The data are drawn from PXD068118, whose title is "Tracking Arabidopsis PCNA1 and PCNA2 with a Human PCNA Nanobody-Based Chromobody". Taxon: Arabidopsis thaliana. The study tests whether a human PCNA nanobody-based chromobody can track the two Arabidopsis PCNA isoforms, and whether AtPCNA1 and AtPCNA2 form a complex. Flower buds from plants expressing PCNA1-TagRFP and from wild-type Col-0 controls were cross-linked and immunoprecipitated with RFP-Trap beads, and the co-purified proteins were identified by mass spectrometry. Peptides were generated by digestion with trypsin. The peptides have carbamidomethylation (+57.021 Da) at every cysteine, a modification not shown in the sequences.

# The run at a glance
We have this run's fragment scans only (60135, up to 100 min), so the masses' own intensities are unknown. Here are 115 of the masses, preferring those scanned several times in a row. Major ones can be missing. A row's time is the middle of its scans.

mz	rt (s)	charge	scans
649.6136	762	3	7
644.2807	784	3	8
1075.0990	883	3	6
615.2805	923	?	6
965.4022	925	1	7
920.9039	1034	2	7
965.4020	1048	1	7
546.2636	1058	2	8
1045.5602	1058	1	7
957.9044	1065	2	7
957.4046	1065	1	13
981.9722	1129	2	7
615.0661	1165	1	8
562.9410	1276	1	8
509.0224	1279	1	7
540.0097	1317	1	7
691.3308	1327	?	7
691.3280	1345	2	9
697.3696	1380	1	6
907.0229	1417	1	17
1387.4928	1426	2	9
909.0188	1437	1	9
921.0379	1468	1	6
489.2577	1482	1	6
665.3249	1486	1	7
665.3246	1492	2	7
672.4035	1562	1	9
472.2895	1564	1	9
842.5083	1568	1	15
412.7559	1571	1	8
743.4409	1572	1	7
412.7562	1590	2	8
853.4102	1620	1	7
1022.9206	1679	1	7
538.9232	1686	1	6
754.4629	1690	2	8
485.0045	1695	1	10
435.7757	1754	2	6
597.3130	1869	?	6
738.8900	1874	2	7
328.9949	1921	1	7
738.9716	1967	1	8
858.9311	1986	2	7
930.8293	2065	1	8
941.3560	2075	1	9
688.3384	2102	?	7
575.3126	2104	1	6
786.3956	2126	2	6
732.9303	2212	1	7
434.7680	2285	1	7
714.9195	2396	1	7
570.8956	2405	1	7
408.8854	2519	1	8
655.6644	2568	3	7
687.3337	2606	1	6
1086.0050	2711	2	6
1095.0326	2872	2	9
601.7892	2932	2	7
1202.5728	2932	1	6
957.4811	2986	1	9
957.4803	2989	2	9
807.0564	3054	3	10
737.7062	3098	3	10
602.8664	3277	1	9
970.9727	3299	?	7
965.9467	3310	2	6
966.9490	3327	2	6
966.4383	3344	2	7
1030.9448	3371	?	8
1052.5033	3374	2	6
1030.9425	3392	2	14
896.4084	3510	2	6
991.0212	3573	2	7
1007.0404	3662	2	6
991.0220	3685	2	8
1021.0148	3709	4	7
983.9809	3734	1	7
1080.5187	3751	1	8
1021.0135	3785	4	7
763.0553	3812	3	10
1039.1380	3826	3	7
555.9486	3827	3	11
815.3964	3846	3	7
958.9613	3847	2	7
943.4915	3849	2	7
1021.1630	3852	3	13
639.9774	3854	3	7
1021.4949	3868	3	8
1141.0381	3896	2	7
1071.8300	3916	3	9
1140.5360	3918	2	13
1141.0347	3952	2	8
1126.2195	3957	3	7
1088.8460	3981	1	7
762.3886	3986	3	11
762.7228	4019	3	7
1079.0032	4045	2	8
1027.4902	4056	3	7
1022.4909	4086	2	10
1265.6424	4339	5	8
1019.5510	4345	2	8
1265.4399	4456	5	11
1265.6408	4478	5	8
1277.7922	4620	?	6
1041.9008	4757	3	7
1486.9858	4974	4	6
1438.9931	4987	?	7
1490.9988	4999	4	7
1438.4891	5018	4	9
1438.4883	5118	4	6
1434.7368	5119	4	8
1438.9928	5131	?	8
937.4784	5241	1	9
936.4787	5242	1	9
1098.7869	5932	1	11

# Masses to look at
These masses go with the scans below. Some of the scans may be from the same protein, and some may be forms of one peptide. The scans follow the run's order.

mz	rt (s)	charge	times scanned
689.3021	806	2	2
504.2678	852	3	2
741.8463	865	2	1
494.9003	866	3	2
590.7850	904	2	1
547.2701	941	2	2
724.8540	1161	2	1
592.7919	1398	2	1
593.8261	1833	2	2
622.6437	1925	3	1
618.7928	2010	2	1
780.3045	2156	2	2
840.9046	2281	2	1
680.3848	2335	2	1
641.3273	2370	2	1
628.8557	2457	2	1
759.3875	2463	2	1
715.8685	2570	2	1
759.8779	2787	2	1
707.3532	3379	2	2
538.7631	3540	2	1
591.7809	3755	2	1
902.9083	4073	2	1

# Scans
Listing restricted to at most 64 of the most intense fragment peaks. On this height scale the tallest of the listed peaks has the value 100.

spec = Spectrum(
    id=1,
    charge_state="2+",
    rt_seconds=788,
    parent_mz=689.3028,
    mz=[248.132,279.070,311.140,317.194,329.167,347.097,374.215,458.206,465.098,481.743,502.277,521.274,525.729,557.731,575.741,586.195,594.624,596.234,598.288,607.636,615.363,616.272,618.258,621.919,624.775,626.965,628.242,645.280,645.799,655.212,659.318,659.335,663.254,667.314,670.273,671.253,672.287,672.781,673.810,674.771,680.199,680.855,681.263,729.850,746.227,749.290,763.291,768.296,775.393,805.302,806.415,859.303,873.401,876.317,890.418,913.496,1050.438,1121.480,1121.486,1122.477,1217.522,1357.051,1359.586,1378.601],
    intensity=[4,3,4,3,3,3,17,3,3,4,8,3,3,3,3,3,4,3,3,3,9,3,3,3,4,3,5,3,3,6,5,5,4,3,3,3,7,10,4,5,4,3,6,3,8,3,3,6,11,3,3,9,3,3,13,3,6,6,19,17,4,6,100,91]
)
Peak identities:
311.140	b3-NH3
317.194	y3
374.215	y4
502.277	y5
525.729	y9++
586.195	b5-NH3
615.363	y6
746.227	b6-NH3
775.393	y7
859.303	b7-NH3
873.401	y8-NH3
876.317	b7
890.418	y8
1050.438	y9
1121.480	y10
Candidate peptides:
* QQACN[Deamidated]CIQGAAR (99%)
From: Non-specific lipid-transfer protein 1 (LTP1, Q42589)

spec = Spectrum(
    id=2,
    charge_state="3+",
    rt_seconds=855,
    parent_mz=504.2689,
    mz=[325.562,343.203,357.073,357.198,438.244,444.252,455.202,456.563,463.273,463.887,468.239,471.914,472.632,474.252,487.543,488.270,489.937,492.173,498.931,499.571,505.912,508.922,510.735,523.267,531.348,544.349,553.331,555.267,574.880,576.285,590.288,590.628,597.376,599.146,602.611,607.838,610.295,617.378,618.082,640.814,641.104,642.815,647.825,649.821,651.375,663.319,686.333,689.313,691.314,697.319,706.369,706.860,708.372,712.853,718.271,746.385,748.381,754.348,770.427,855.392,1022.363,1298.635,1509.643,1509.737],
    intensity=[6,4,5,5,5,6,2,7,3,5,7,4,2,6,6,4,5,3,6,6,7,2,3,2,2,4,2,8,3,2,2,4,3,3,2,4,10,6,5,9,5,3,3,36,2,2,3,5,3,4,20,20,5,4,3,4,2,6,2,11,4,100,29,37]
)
Peak identities:
523.267	y4
610.295	y5
640.814	y12-H2O++
649.821	y12++
697.319	y6
706.369	y13++
754.348	y7
855.392	y8
1298.635	y12
Candidate peptides:
* VLVDKTTGSSYNAR (99%)
From: Protein EXORDIUM-like 2 (EXL2, Q9FE06)

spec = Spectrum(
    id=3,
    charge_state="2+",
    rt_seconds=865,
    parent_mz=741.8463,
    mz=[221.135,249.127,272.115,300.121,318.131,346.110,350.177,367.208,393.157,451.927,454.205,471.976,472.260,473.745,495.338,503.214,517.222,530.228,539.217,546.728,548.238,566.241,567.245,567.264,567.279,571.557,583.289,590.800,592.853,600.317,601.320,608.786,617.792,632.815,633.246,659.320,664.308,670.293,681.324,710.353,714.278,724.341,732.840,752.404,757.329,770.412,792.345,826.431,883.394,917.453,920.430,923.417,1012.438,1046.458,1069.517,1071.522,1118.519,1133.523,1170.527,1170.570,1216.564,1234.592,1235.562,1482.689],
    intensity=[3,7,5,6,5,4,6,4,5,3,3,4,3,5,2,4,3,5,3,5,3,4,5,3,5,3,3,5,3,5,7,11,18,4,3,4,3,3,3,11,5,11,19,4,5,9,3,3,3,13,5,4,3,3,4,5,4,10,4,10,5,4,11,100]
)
Peak identities:
249.127	b2
300.121	int TSE-H2O
318.131	int TSE
350.177	b3
367.208	y3-H2O
454.205	int QSHT
472.260	y4
548.238	b5-H2O
566.241	b5
567.264	y10++
583.289	y5-NH3
600.317	y5
608.786	y11-H2O++
617.792	y11++
732.840	parent-H2O++
752.404	y7-H2O
770.412	y7
883.394	b8
917.453	y8
1133.523	y10
1216.564	y11-H2O
1234.592	y11
1235.562	b11
1482.689	parent
Candidate peptides:
* TFTSEM[Oxidation]GLQSHTK (99%)
From: Histone deacetylase HDT3 (HDT3, Q9LZR5)

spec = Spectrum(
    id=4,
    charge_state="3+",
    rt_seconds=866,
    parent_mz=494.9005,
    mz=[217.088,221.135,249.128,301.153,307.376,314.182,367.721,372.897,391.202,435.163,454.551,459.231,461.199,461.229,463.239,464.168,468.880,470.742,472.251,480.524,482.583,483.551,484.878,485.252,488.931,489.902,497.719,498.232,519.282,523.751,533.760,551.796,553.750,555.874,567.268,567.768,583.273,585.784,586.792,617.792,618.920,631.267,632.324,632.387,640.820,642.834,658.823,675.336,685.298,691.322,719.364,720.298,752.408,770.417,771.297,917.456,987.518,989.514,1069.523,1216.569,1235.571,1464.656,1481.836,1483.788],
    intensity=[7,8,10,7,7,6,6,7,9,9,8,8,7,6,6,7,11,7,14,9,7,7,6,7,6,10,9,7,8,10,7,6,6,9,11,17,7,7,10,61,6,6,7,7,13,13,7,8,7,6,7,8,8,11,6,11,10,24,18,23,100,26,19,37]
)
The same neutral mass as scan 3, in a different charge state and at about the same time. Recurring here: that scan's b2, y4, y7, y8, y10++ and y11++.
Peak identities:
249.128	b2
459.231	y8++
472.251	y4
523.751	y9++
567.268	y10++
617.792	y11++
691.322	y12++
752.408	y7-H2O
770.417	y7
917.456	y8
1069.523	y10-CH4SO
1216.569	y11-H2O
Candidate peptides:
* TFTSEM[Oxidation]GLQSHTK (99%)
From: Histone deacetylase HDT3 (HDT3, Q9LZR5)

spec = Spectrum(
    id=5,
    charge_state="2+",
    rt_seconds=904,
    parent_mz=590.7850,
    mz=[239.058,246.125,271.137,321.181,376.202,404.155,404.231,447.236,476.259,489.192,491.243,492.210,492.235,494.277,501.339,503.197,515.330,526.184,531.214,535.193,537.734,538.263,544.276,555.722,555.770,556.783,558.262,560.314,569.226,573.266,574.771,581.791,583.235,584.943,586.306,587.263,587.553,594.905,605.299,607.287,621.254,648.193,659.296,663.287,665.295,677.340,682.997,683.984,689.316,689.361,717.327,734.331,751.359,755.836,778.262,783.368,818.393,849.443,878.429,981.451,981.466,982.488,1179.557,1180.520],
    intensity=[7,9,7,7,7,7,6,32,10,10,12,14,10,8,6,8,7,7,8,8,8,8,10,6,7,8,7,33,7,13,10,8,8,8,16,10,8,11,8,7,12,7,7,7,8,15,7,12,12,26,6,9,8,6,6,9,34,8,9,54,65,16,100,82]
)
Peak identities:
447.236	y4
491.243	y8++
492.210	b4
538.263	b9++
560.314	y5
621.254	b5
689.361	y6
734.331	b6
818.393	y7
981.466	y8
Candidate peptides:
* AQYEEIANRS (99%)
From: Keratin, type II cytoskeletal 5 (KRT5, P13647, Homo sapiens) (or a close relative), a common contaminant

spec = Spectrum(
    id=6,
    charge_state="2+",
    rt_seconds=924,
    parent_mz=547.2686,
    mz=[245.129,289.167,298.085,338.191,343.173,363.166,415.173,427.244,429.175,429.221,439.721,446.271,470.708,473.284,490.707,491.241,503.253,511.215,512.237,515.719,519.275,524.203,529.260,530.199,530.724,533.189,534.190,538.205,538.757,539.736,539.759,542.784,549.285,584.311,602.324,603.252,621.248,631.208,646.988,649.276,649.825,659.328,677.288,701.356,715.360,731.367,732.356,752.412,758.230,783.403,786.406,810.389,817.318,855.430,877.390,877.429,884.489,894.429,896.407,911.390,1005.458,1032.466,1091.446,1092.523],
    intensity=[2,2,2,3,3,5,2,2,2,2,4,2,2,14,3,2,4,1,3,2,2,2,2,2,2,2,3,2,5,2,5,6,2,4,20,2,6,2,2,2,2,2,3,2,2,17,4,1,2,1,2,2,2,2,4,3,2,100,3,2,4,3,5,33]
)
Relative to scan 5, the neutral mass is about 87.03 Da lighter. Shared peaks include that scan's b5. Moved by the same mass: that scan's y5 to 473.284 (y4 here), y6 to 602.324 (y5 here), y7 to 731.367 (y6 here), y8 to 894.429 (y7 here).
Peak identities:
343.173	y3-NH3
363.166	b3
473.284	y4
538.757	parent-NH3++
584.311	y5-H2O
602.324	y5
621.248	b5
731.367	y6
894.429	y7
1005.458	y8-NH3
Candidate peptides:
* AQYEEIANR (99%)
From: Keratin, type II cytoskeletal 5 (KRT5, P13647, Homo sapiens) (or a close relative), a common contaminant

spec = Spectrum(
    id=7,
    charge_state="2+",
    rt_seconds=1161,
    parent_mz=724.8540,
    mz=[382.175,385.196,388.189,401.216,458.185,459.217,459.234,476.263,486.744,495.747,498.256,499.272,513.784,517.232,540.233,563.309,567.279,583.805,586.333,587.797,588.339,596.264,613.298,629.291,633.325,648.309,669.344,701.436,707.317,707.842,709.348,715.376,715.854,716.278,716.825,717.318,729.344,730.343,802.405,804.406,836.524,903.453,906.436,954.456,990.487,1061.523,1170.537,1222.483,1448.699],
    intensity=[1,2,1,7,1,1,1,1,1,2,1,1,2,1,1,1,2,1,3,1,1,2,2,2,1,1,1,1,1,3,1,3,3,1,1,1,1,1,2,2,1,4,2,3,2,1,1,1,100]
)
Peak identities:
388.189	b3
401.216	y3
486.744	y9-H2O++
495.747	y9++
586.333	y5
629.291	b6-H2O
669.344	y12++
715.376	y6
715.854	parent-H2O++
717.318	b7-NH3
802.405	y7
903.453	y8
990.487	y9
1061.523	y10
1448.699	parent
Candidate peptides:
* [Gln->pyro-Glu]-QYLASTSEGKPER (99%)
From: Probable acyl-CoA dehydrogenase IBR3 (IBR3, Q8RWZ3)

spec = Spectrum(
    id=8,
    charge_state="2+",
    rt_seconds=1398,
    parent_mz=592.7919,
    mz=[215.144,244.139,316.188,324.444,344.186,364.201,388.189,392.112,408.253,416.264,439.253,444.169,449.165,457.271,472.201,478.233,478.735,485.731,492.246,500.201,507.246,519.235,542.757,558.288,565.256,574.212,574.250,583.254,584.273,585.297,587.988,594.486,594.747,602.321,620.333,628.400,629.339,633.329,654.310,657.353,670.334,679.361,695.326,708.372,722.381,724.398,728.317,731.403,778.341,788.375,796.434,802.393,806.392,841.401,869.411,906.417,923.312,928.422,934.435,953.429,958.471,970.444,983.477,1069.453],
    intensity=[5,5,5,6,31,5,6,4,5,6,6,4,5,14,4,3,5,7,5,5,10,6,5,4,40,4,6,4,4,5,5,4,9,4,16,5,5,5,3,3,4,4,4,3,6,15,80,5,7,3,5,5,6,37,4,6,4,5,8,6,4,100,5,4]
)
Peak identities:
215.144	b2
316.188	a3
344.186	b3
439.253	b4-H2O
457.271	b4
478.233	y4
485.731	y8++
565.256	y5
584.273	parent-NH3++
602.321	b5-H2O
620.333	b5
728.317	y6
841.401	y7
953.429	y8-NH3
970.444	y8
Candidate peptides:
* TIEIYSN[Deamidated]STR (90%)
From: Replication factor C subunit 2 (RFC2, Q9CAM7)

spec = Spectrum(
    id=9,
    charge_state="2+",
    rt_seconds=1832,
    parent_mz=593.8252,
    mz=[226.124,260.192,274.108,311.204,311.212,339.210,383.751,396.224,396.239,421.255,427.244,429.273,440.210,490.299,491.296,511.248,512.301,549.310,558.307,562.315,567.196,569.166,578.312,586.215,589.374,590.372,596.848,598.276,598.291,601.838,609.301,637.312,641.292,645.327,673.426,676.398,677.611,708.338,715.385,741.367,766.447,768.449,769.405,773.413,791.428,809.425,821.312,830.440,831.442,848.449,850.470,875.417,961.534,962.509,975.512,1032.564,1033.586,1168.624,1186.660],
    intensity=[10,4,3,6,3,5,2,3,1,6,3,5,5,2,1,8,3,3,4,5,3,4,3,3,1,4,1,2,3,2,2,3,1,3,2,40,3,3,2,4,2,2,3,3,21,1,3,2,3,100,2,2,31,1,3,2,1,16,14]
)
Peak identities:
396.224	b5
490.299	y4
511.248	b6
589.374	y5
598.276	b7
676.398	y6
773.413	y7-H2O
791.428	y7
830.440	y8-H2O
848.449	y8
961.534	y9
1032.564	y10
Candidate peptides:
* [Delta:H(2)C(2)]-AGALGDSVTITR (75%)
From: Large ribosomal subunit protein eL22z (RPL22B, Q9M9W1), if the peptide is right

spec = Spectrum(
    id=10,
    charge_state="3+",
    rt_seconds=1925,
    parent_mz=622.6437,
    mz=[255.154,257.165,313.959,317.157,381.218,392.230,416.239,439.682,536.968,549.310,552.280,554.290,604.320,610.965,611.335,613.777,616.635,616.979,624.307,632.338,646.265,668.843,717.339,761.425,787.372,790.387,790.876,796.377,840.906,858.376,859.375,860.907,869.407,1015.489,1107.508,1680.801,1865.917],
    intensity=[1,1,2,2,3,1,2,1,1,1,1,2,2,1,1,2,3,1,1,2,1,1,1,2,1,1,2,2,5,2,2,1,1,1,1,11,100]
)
Peak identities:
416.239	y7++
554.290	y9++
616.635	parent-H2O+++
616.979	parent-NH3+++
646.265	b6
717.339	y12-NH3++
787.372	b14-H2O++
790.387	y13++
796.377	b14++
840.906	y14++
1680.801	y14
1865.917	parent
Candidate peptides:
* GKTEDDIEFAKDLEQK (90%)
From: GLABROUS1 enhancer-binding protein-like (GEBPL, Q9SB42)

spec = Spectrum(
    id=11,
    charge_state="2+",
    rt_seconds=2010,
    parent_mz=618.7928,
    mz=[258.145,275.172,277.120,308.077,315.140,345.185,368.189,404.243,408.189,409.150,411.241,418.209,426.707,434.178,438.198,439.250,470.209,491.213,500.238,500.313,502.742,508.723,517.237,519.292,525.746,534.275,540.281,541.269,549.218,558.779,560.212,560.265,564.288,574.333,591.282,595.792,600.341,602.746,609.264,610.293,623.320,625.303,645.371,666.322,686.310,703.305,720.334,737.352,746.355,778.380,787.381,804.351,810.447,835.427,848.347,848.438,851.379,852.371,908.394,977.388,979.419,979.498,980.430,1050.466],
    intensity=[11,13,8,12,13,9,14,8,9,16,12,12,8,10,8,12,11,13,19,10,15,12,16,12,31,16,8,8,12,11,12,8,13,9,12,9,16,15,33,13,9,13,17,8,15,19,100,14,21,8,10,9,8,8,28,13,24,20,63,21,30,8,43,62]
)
Peak identities:
258.145	b3
368.189	b5-H2O
517.237	b6
525.746	y10++
534.275	y4
703.305	b8
720.334	y6
851.379	y7
908.394	y8
979.419	y9
1050.466	y10
Candidate peptides:
* SVAAGMN[Deamidated]AMDLR (85%)
From: Chaperonin CPN60, mitochondrial (CPN60, P29197) (or a close relative)

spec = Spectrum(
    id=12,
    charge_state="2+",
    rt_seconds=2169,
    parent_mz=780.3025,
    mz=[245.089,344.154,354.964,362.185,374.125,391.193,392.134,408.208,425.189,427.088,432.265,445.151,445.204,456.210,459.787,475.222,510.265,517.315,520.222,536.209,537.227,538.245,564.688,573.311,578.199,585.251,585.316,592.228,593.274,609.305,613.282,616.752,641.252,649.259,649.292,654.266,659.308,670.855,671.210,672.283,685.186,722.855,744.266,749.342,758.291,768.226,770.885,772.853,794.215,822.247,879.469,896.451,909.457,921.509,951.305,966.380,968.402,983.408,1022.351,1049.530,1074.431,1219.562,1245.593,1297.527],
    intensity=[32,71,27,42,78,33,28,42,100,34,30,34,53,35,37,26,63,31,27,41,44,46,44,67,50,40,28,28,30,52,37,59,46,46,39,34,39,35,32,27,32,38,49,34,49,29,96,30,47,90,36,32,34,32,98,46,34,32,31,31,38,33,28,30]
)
Peak identities:
374.125	y3-H2O
392.134	y3
425.189	b3
578.199	y5
609.305	b5
951.305	y8
1022.351	y9
1297.527	b11
Candidate peptides:
* YFNIAEN[Deamidated]EGEEED (95%)
From: Large ribosomal subunit protein eL22z (RPL22B, Q9M9W1)

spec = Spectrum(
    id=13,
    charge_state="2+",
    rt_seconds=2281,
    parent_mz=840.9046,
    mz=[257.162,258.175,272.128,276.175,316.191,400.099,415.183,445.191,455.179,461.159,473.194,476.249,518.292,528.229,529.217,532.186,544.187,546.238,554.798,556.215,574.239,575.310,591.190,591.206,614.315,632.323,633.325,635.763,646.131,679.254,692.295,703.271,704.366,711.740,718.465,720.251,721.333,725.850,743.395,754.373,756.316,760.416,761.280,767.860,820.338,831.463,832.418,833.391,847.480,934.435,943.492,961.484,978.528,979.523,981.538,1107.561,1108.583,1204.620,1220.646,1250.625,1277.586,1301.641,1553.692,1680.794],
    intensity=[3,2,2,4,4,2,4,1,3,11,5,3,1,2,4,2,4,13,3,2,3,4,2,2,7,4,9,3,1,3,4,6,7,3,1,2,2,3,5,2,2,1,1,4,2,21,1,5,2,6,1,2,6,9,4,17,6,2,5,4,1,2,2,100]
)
Peak identities:
257.162	y2-H2O
461.159	b4
476.249	int EFAK
546.238	a5
556.215	b5-H2O
574.239	b5
614.315	y5-H2O
632.323	y5
703.271	b6
725.850	y12++
743.395	y6-NH3
760.416	y6
767.860	b13++
831.463	y7
961.484	y8-NH3
978.528	y8
1107.561	y9
1220.646	y10
1277.586	b11
1680.794	parent
Candidate peptides:
* TEDDIEFAKDLEQK (99%)
From: GLABROUS1 enhancer-binding protein-like (GEBPL, Q9SB42)

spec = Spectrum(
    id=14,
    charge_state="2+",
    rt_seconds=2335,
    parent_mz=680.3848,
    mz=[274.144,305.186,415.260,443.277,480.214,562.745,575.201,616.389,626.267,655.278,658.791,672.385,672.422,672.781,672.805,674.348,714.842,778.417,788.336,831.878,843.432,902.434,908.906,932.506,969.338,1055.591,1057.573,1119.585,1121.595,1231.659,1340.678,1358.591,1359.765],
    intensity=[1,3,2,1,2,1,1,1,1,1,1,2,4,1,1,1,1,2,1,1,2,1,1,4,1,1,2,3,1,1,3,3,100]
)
Peak identities:
305.186	y3
843.432	b8
932.506	y10
1055.591	b10
1231.659	y12
1359.765	parent
Candidate peptides:
* KIWGSN[Deamidated]GVLVTGK (40%)
From: GLABROUS1 enhancer-binding protein-like (GEBPL, Q9SB42), if the peptide is right

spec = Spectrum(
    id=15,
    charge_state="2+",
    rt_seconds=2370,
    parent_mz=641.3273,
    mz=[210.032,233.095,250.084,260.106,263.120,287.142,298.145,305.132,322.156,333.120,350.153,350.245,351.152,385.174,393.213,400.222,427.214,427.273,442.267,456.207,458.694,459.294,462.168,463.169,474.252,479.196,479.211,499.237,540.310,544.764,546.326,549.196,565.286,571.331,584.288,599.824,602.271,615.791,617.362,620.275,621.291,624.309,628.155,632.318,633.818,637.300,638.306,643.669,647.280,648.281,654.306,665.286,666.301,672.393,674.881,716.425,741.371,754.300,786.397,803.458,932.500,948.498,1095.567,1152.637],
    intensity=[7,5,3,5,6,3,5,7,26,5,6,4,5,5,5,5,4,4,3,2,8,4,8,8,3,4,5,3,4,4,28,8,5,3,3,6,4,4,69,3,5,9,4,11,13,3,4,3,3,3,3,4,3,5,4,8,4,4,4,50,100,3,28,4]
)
Peak identities:
322.156	a2
350.153	b2
400.222	int ASQL
442.267	y4-NH3
459.294	y4
479.196	b3
479.211	int YESV
546.326	y5
617.362	y6
632.318	parent-H2O++
637.300	a5
647.280	b5-H2O
665.286	b5
716.425	y7
803.458	y8
932.500	y9
1095.567	y10
Candidate peptides:
* WYESVASQLAK (99%)
From: Elongation factor 1-beta 2 (At5g19510, Q9SCX3)

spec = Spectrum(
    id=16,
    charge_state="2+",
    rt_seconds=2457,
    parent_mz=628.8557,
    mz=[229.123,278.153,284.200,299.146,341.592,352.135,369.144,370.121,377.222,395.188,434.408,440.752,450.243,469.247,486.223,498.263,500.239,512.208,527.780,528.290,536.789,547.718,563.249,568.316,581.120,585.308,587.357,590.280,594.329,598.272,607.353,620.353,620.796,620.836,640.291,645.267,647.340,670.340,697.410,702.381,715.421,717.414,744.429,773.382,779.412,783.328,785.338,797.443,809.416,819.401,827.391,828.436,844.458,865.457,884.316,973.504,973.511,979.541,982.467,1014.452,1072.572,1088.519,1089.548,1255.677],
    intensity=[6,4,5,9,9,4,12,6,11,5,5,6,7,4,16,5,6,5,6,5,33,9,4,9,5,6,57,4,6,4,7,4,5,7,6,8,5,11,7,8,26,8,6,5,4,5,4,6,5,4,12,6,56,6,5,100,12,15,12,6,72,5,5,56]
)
Peak identities:
278.153	y2
284.200	b3
377.222	y3
486.223	int VEEQ
527.780	y9-H2O++
536.789	y9++
587.357	y5
670.340	b6
715.421	y6
844.458	y7
973.504	y8
979.541	b9
1072.572	y9
Candidate peptides:
* ALVEEQPLVMK (99%)
From: Protein EXORDIUM-like 2 (EXL2, Q9FE06)

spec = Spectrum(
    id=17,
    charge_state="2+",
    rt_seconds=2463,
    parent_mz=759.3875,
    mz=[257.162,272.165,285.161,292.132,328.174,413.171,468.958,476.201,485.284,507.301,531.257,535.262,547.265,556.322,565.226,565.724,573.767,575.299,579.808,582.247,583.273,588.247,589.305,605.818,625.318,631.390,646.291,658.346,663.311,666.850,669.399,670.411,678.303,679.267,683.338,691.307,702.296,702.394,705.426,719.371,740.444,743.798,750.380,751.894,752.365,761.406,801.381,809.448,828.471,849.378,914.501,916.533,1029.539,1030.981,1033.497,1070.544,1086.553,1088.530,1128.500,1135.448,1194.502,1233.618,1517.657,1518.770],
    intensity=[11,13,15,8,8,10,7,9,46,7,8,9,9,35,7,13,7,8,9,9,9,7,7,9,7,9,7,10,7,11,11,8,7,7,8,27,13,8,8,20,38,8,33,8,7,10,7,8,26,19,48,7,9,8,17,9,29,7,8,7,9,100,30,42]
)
Peak identities:
257.162	a3
285.161	b3
485.284	y5
535.262	y12-NH3++
556.322	y6
658.346	y14-NH3++
663.311	a7
666.850	y14++
669.399	y7
691.307	b7
740.444	y8
750.380	parent-H2O++
849.378	b9
914.501	y10
1029.539	y11
1033.497	b11
1086.553	y12
1233.618	y13
Candidate peptides:
* NAVFGDSSALAPGGVR (99%)
From: Serine hydroxymethyltransferase 4 (SHM4, O23254)

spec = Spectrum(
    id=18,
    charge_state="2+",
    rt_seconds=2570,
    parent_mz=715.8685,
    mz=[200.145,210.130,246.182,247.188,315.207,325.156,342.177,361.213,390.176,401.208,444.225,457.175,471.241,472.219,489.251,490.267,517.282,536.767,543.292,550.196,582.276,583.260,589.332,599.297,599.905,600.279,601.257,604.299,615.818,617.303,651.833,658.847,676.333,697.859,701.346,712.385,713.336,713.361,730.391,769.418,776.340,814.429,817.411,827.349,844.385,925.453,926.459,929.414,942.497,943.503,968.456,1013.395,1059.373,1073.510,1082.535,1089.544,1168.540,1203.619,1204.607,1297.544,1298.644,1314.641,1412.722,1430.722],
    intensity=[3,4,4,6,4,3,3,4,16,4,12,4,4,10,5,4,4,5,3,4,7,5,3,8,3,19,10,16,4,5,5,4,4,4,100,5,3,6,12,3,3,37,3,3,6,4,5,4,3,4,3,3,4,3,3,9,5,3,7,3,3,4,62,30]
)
Peak identities:
246.182	y2
325.156	b3-NH3
342.177	b3
361.213	y3
390.176	int NFQ
471.241	b4-H2O
472.219	b4-NH3
489.251	b4
536.767	y9-NH3++
599.297	b5-H2O
600.279	b5-NH3
604.299	y5
617.303	b5
651.833	y11++
701.346	y6
712.385	b6-H2O
713.361	b6-NH3
730.391	b6
814.429	y7
925.453	y8-NH3
942.497	y8
1089.544	y9
1168.540	b10-NH3
1203.619	y10
Candidate peptides:
* QVNFQLPNEDVK (99%)
From: Histone deacetylase HDT3 (HDT3, Q9LZR5)

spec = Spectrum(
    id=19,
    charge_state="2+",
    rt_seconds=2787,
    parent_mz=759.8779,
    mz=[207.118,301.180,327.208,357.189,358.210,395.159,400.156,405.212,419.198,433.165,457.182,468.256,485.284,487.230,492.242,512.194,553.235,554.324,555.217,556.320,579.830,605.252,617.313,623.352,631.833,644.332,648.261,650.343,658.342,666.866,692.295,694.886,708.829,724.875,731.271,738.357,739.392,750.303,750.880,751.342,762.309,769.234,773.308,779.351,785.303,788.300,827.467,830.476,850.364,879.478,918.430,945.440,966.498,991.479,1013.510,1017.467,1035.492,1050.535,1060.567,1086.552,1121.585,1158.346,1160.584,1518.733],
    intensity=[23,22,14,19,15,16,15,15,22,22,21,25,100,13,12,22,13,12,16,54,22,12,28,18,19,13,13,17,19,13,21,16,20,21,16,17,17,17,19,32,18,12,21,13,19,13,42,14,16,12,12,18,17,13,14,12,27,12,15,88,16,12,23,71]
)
Compared with scan 17, the neutral mass is about 0.98 Da heavier. Recurring here: that scan's y5, y6 and y12. Shifted by that mass: scan 17's b7 to 692.295, b9 to 850.364.
Peak identities:
468.256	y5-NH3
485.284	y5
556.320	y6
605.252	b6
617.313	y13++
658.342	y14-NH3++
692.295	b7
750.880	parent-H2O++
762.309	b8-NH3
827.467	y9
850.364	b9
945.440	b10-H2O
1017.467	b11-NH3
1086.552	y12
Candidate peptides:
* N[Deamidated]AVFGDSSALAPGGVR (85%)
From: Serine hydroxymethyltransferase 4 (SHM4, O23254)

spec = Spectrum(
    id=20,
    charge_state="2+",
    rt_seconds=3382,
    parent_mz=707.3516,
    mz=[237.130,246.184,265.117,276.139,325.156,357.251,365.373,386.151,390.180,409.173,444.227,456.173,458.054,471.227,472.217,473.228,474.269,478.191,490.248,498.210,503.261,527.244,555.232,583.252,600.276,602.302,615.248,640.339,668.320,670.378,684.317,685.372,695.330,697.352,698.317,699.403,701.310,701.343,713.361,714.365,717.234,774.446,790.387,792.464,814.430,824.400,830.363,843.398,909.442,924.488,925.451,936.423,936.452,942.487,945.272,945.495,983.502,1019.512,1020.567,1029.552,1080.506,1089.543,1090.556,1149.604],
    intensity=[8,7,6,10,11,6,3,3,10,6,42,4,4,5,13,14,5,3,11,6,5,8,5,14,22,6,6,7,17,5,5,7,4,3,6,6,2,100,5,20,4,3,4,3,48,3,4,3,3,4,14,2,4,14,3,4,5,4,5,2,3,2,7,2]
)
Against scan 18, the neutral mass is about 17.03 Da lighter. Shared peaks include scan 18's y2, y6, y7, y8 and y9. Shifted by that mass: scan 18's b4 to 472.217, b5 to 600.276, b6 to 713.361.
Peak identities:
246.184	y2
456.173	int PNED
472.217	b4
473.228	y4-NH3
490.248	y4
503.261	int NFQL
583.252	b5-NH3
600.276	b5
602.302	y10++
684.317	y6-NH3
701.343	y6
713.361	b6
814.430	y7
924.488	y8-H2O
925.451	y8-NH3
942.487	y8
1089.543	y9
Candidate peptides:
* [Gln->pyro-Glu]-QVNFQLPNEDVK (99%)
From: Histone deacetylase HDT3 (HDT3, Q9LZR5)

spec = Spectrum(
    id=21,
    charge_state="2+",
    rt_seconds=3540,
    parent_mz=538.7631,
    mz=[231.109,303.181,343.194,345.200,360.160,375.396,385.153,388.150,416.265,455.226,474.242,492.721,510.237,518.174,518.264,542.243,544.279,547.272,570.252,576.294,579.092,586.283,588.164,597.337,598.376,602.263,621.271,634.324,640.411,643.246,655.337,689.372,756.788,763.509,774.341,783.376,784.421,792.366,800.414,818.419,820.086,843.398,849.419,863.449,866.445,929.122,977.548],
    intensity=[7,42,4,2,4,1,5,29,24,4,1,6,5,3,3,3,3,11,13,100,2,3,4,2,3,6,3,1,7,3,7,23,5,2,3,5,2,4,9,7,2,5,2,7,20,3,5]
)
Peak identities:
231.109	a2
303.181	y2
360.160	a3
388.150	b3
416.265	y3
474.242	y7-H2O++
576.294	y4
643.246	b5-H2O
689.372	y5
774.341	b6
800.414	y6-H2O
818.419	y6
Candidate peptides:
* [Gln->pyro-Glu]-QFELCLQR (99%)
From: GLABROUS1 enhancer-binding protein-like (GEBPL, Q9SB42)

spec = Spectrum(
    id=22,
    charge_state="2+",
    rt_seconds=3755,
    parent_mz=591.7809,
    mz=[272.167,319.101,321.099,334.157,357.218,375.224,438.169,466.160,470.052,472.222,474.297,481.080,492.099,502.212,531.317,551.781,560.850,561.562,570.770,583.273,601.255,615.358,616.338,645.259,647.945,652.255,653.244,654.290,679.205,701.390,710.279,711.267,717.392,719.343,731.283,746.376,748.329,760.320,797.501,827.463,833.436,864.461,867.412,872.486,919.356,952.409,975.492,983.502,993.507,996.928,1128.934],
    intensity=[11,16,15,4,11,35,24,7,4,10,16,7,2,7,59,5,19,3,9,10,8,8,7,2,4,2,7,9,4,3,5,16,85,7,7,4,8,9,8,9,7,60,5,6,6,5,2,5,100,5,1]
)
Peak identities:
319.101	b2
334.157	int FW
357.218	y3-H2O
375.224	y3
438.169	a3
466.160	b3
472.222	int WGVE
474.297	y4
531.317	y5
583.273	parent-NH3++
652.255	b4
717.392	y6
864.461	y7
919.356	b7-H2O
975.492	y8-H2O
993.507	y8
Candidate peptides:
* [Acetyl]-M[Oxidation]EFWGVEVK (99%)
From: Histone deacetylase HDT3 (HDT3, Q9LZR5)

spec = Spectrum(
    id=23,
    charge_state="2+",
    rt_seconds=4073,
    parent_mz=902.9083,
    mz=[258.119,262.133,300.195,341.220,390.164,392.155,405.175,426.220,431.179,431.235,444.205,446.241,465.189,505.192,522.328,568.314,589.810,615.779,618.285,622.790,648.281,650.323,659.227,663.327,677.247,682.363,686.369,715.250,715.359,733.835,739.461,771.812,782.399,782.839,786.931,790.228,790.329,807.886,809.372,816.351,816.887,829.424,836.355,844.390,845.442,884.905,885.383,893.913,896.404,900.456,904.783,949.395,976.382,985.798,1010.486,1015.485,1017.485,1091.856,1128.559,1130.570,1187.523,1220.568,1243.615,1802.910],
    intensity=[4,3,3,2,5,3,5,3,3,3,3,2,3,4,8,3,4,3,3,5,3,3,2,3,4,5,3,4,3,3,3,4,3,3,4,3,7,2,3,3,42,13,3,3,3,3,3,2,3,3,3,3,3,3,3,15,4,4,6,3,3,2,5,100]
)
Peak identities:
390.164	int PYE
505.192	int DPYE
522.328	y4
659.227	b6-H2O
677.247	b6
682.363	y5
790.329	b7
807.886	y13-H2O++
816.887	y13++
829.424	y6
893.913	parent-H2O++
900.456	y7
976.382	b9
1015.485	y8
1128.559	y9
1243.615	y10
Candidate peptides:
* GDPYEDIDAFCIYVK (99%)
From: GLABROUS1 enhancer-binding protein-like (GEBPL, Q9SB42)

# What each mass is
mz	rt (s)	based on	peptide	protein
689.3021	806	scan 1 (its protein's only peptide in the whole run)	QQACN[Deamidated]CIQGAAR	LTP1 (rests on one peptide)
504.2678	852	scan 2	VLVDKTTGSSYNAR	EXL2
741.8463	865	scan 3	TFTSEM[Oxidation]GLQSHTK	HDT3
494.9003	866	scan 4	TFTSEM[Oxidation]GLQSHTK	HDT3
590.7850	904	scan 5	AQYEEIANRS	KRT5 of Homo sapiens (or a close relative), a contaminant
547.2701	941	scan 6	AQYEEIANR	KRT5 of Homo sapiens (or a close relative), a contaminant
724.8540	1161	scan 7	[Gln->pyro-Glu]-QYLASTSEGKPER	IBR3
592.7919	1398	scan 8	TIEIYSN[Deamidated]STR	RFC2
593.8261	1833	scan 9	[Delta:H(2)C(2)]-AGALGDSVTITR (uncertain)	RPL22B, if the peptide is right
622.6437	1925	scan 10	GKTEDDIEFAKDLEQK	GEBPL
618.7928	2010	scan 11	SVAAGMN[Deamidated]AMDLR	CPN60 (or a close relative)
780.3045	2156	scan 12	YFNIAEN[Deamidated]EGEEED	RPL22B
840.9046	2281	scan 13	TEDDIEFAKDLEQK	GEBPL
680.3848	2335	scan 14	KIWGSN[Deamidated]GVLVTGK (only a guess)	GEBPL, if the peptide is right
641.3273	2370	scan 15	WYESVASQLAK	At5g19510
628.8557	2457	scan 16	ALVEEQPLVMK	EXL2
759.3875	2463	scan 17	NAVFGDSSALAPGGVR	SHM4
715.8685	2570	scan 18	QVNFQLPNEDVK	HDT3
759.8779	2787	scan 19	N[Deamidated]AVFGDSSALAPGGVR	SHM4
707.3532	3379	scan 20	[Gln->pyro-Glu]-QVNFQLPNEDVK	HDT3
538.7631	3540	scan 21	[Gln->pyro-Glu]-QFELCLQR	GEBPL
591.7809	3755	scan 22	[Acetyl]-M[Oxidation]EFWGVEVK	HDT3
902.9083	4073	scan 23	GDPYEDIDAFCIYVK	GEBPL

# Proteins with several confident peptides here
- Scans 2 and 16: 2 peptides of Protein EXORDIUM-like 2 (EXL2, Q9FE06). These scans cover residues 24-34 and 268-281 of its 305 residues.
- Scans 3, 4, 18, 20 and 22: 3 peptides of Histone deacetylase HDT3 (HDT3, Q9LZR5). These scans cover residues 1-9, 124-135 and 275-287 of its 294 residues.
- Scans 5 and 6: 2 peptides of Keratin, type II cytoskeletal 5 (KRT5, P13647, Homo sapiens), a common contaminant. These scans cover residues 344-353 of its 590 residues.
- Scans 10, 13, 21 and 23: 4 peptides of GLABROUS1 enhancer-binding protein-like (GEBPL, Q9SB42). These scans cover residues 165-179, 213-228 and 344-351 of its 368 residues. Scan 14 may belong here too.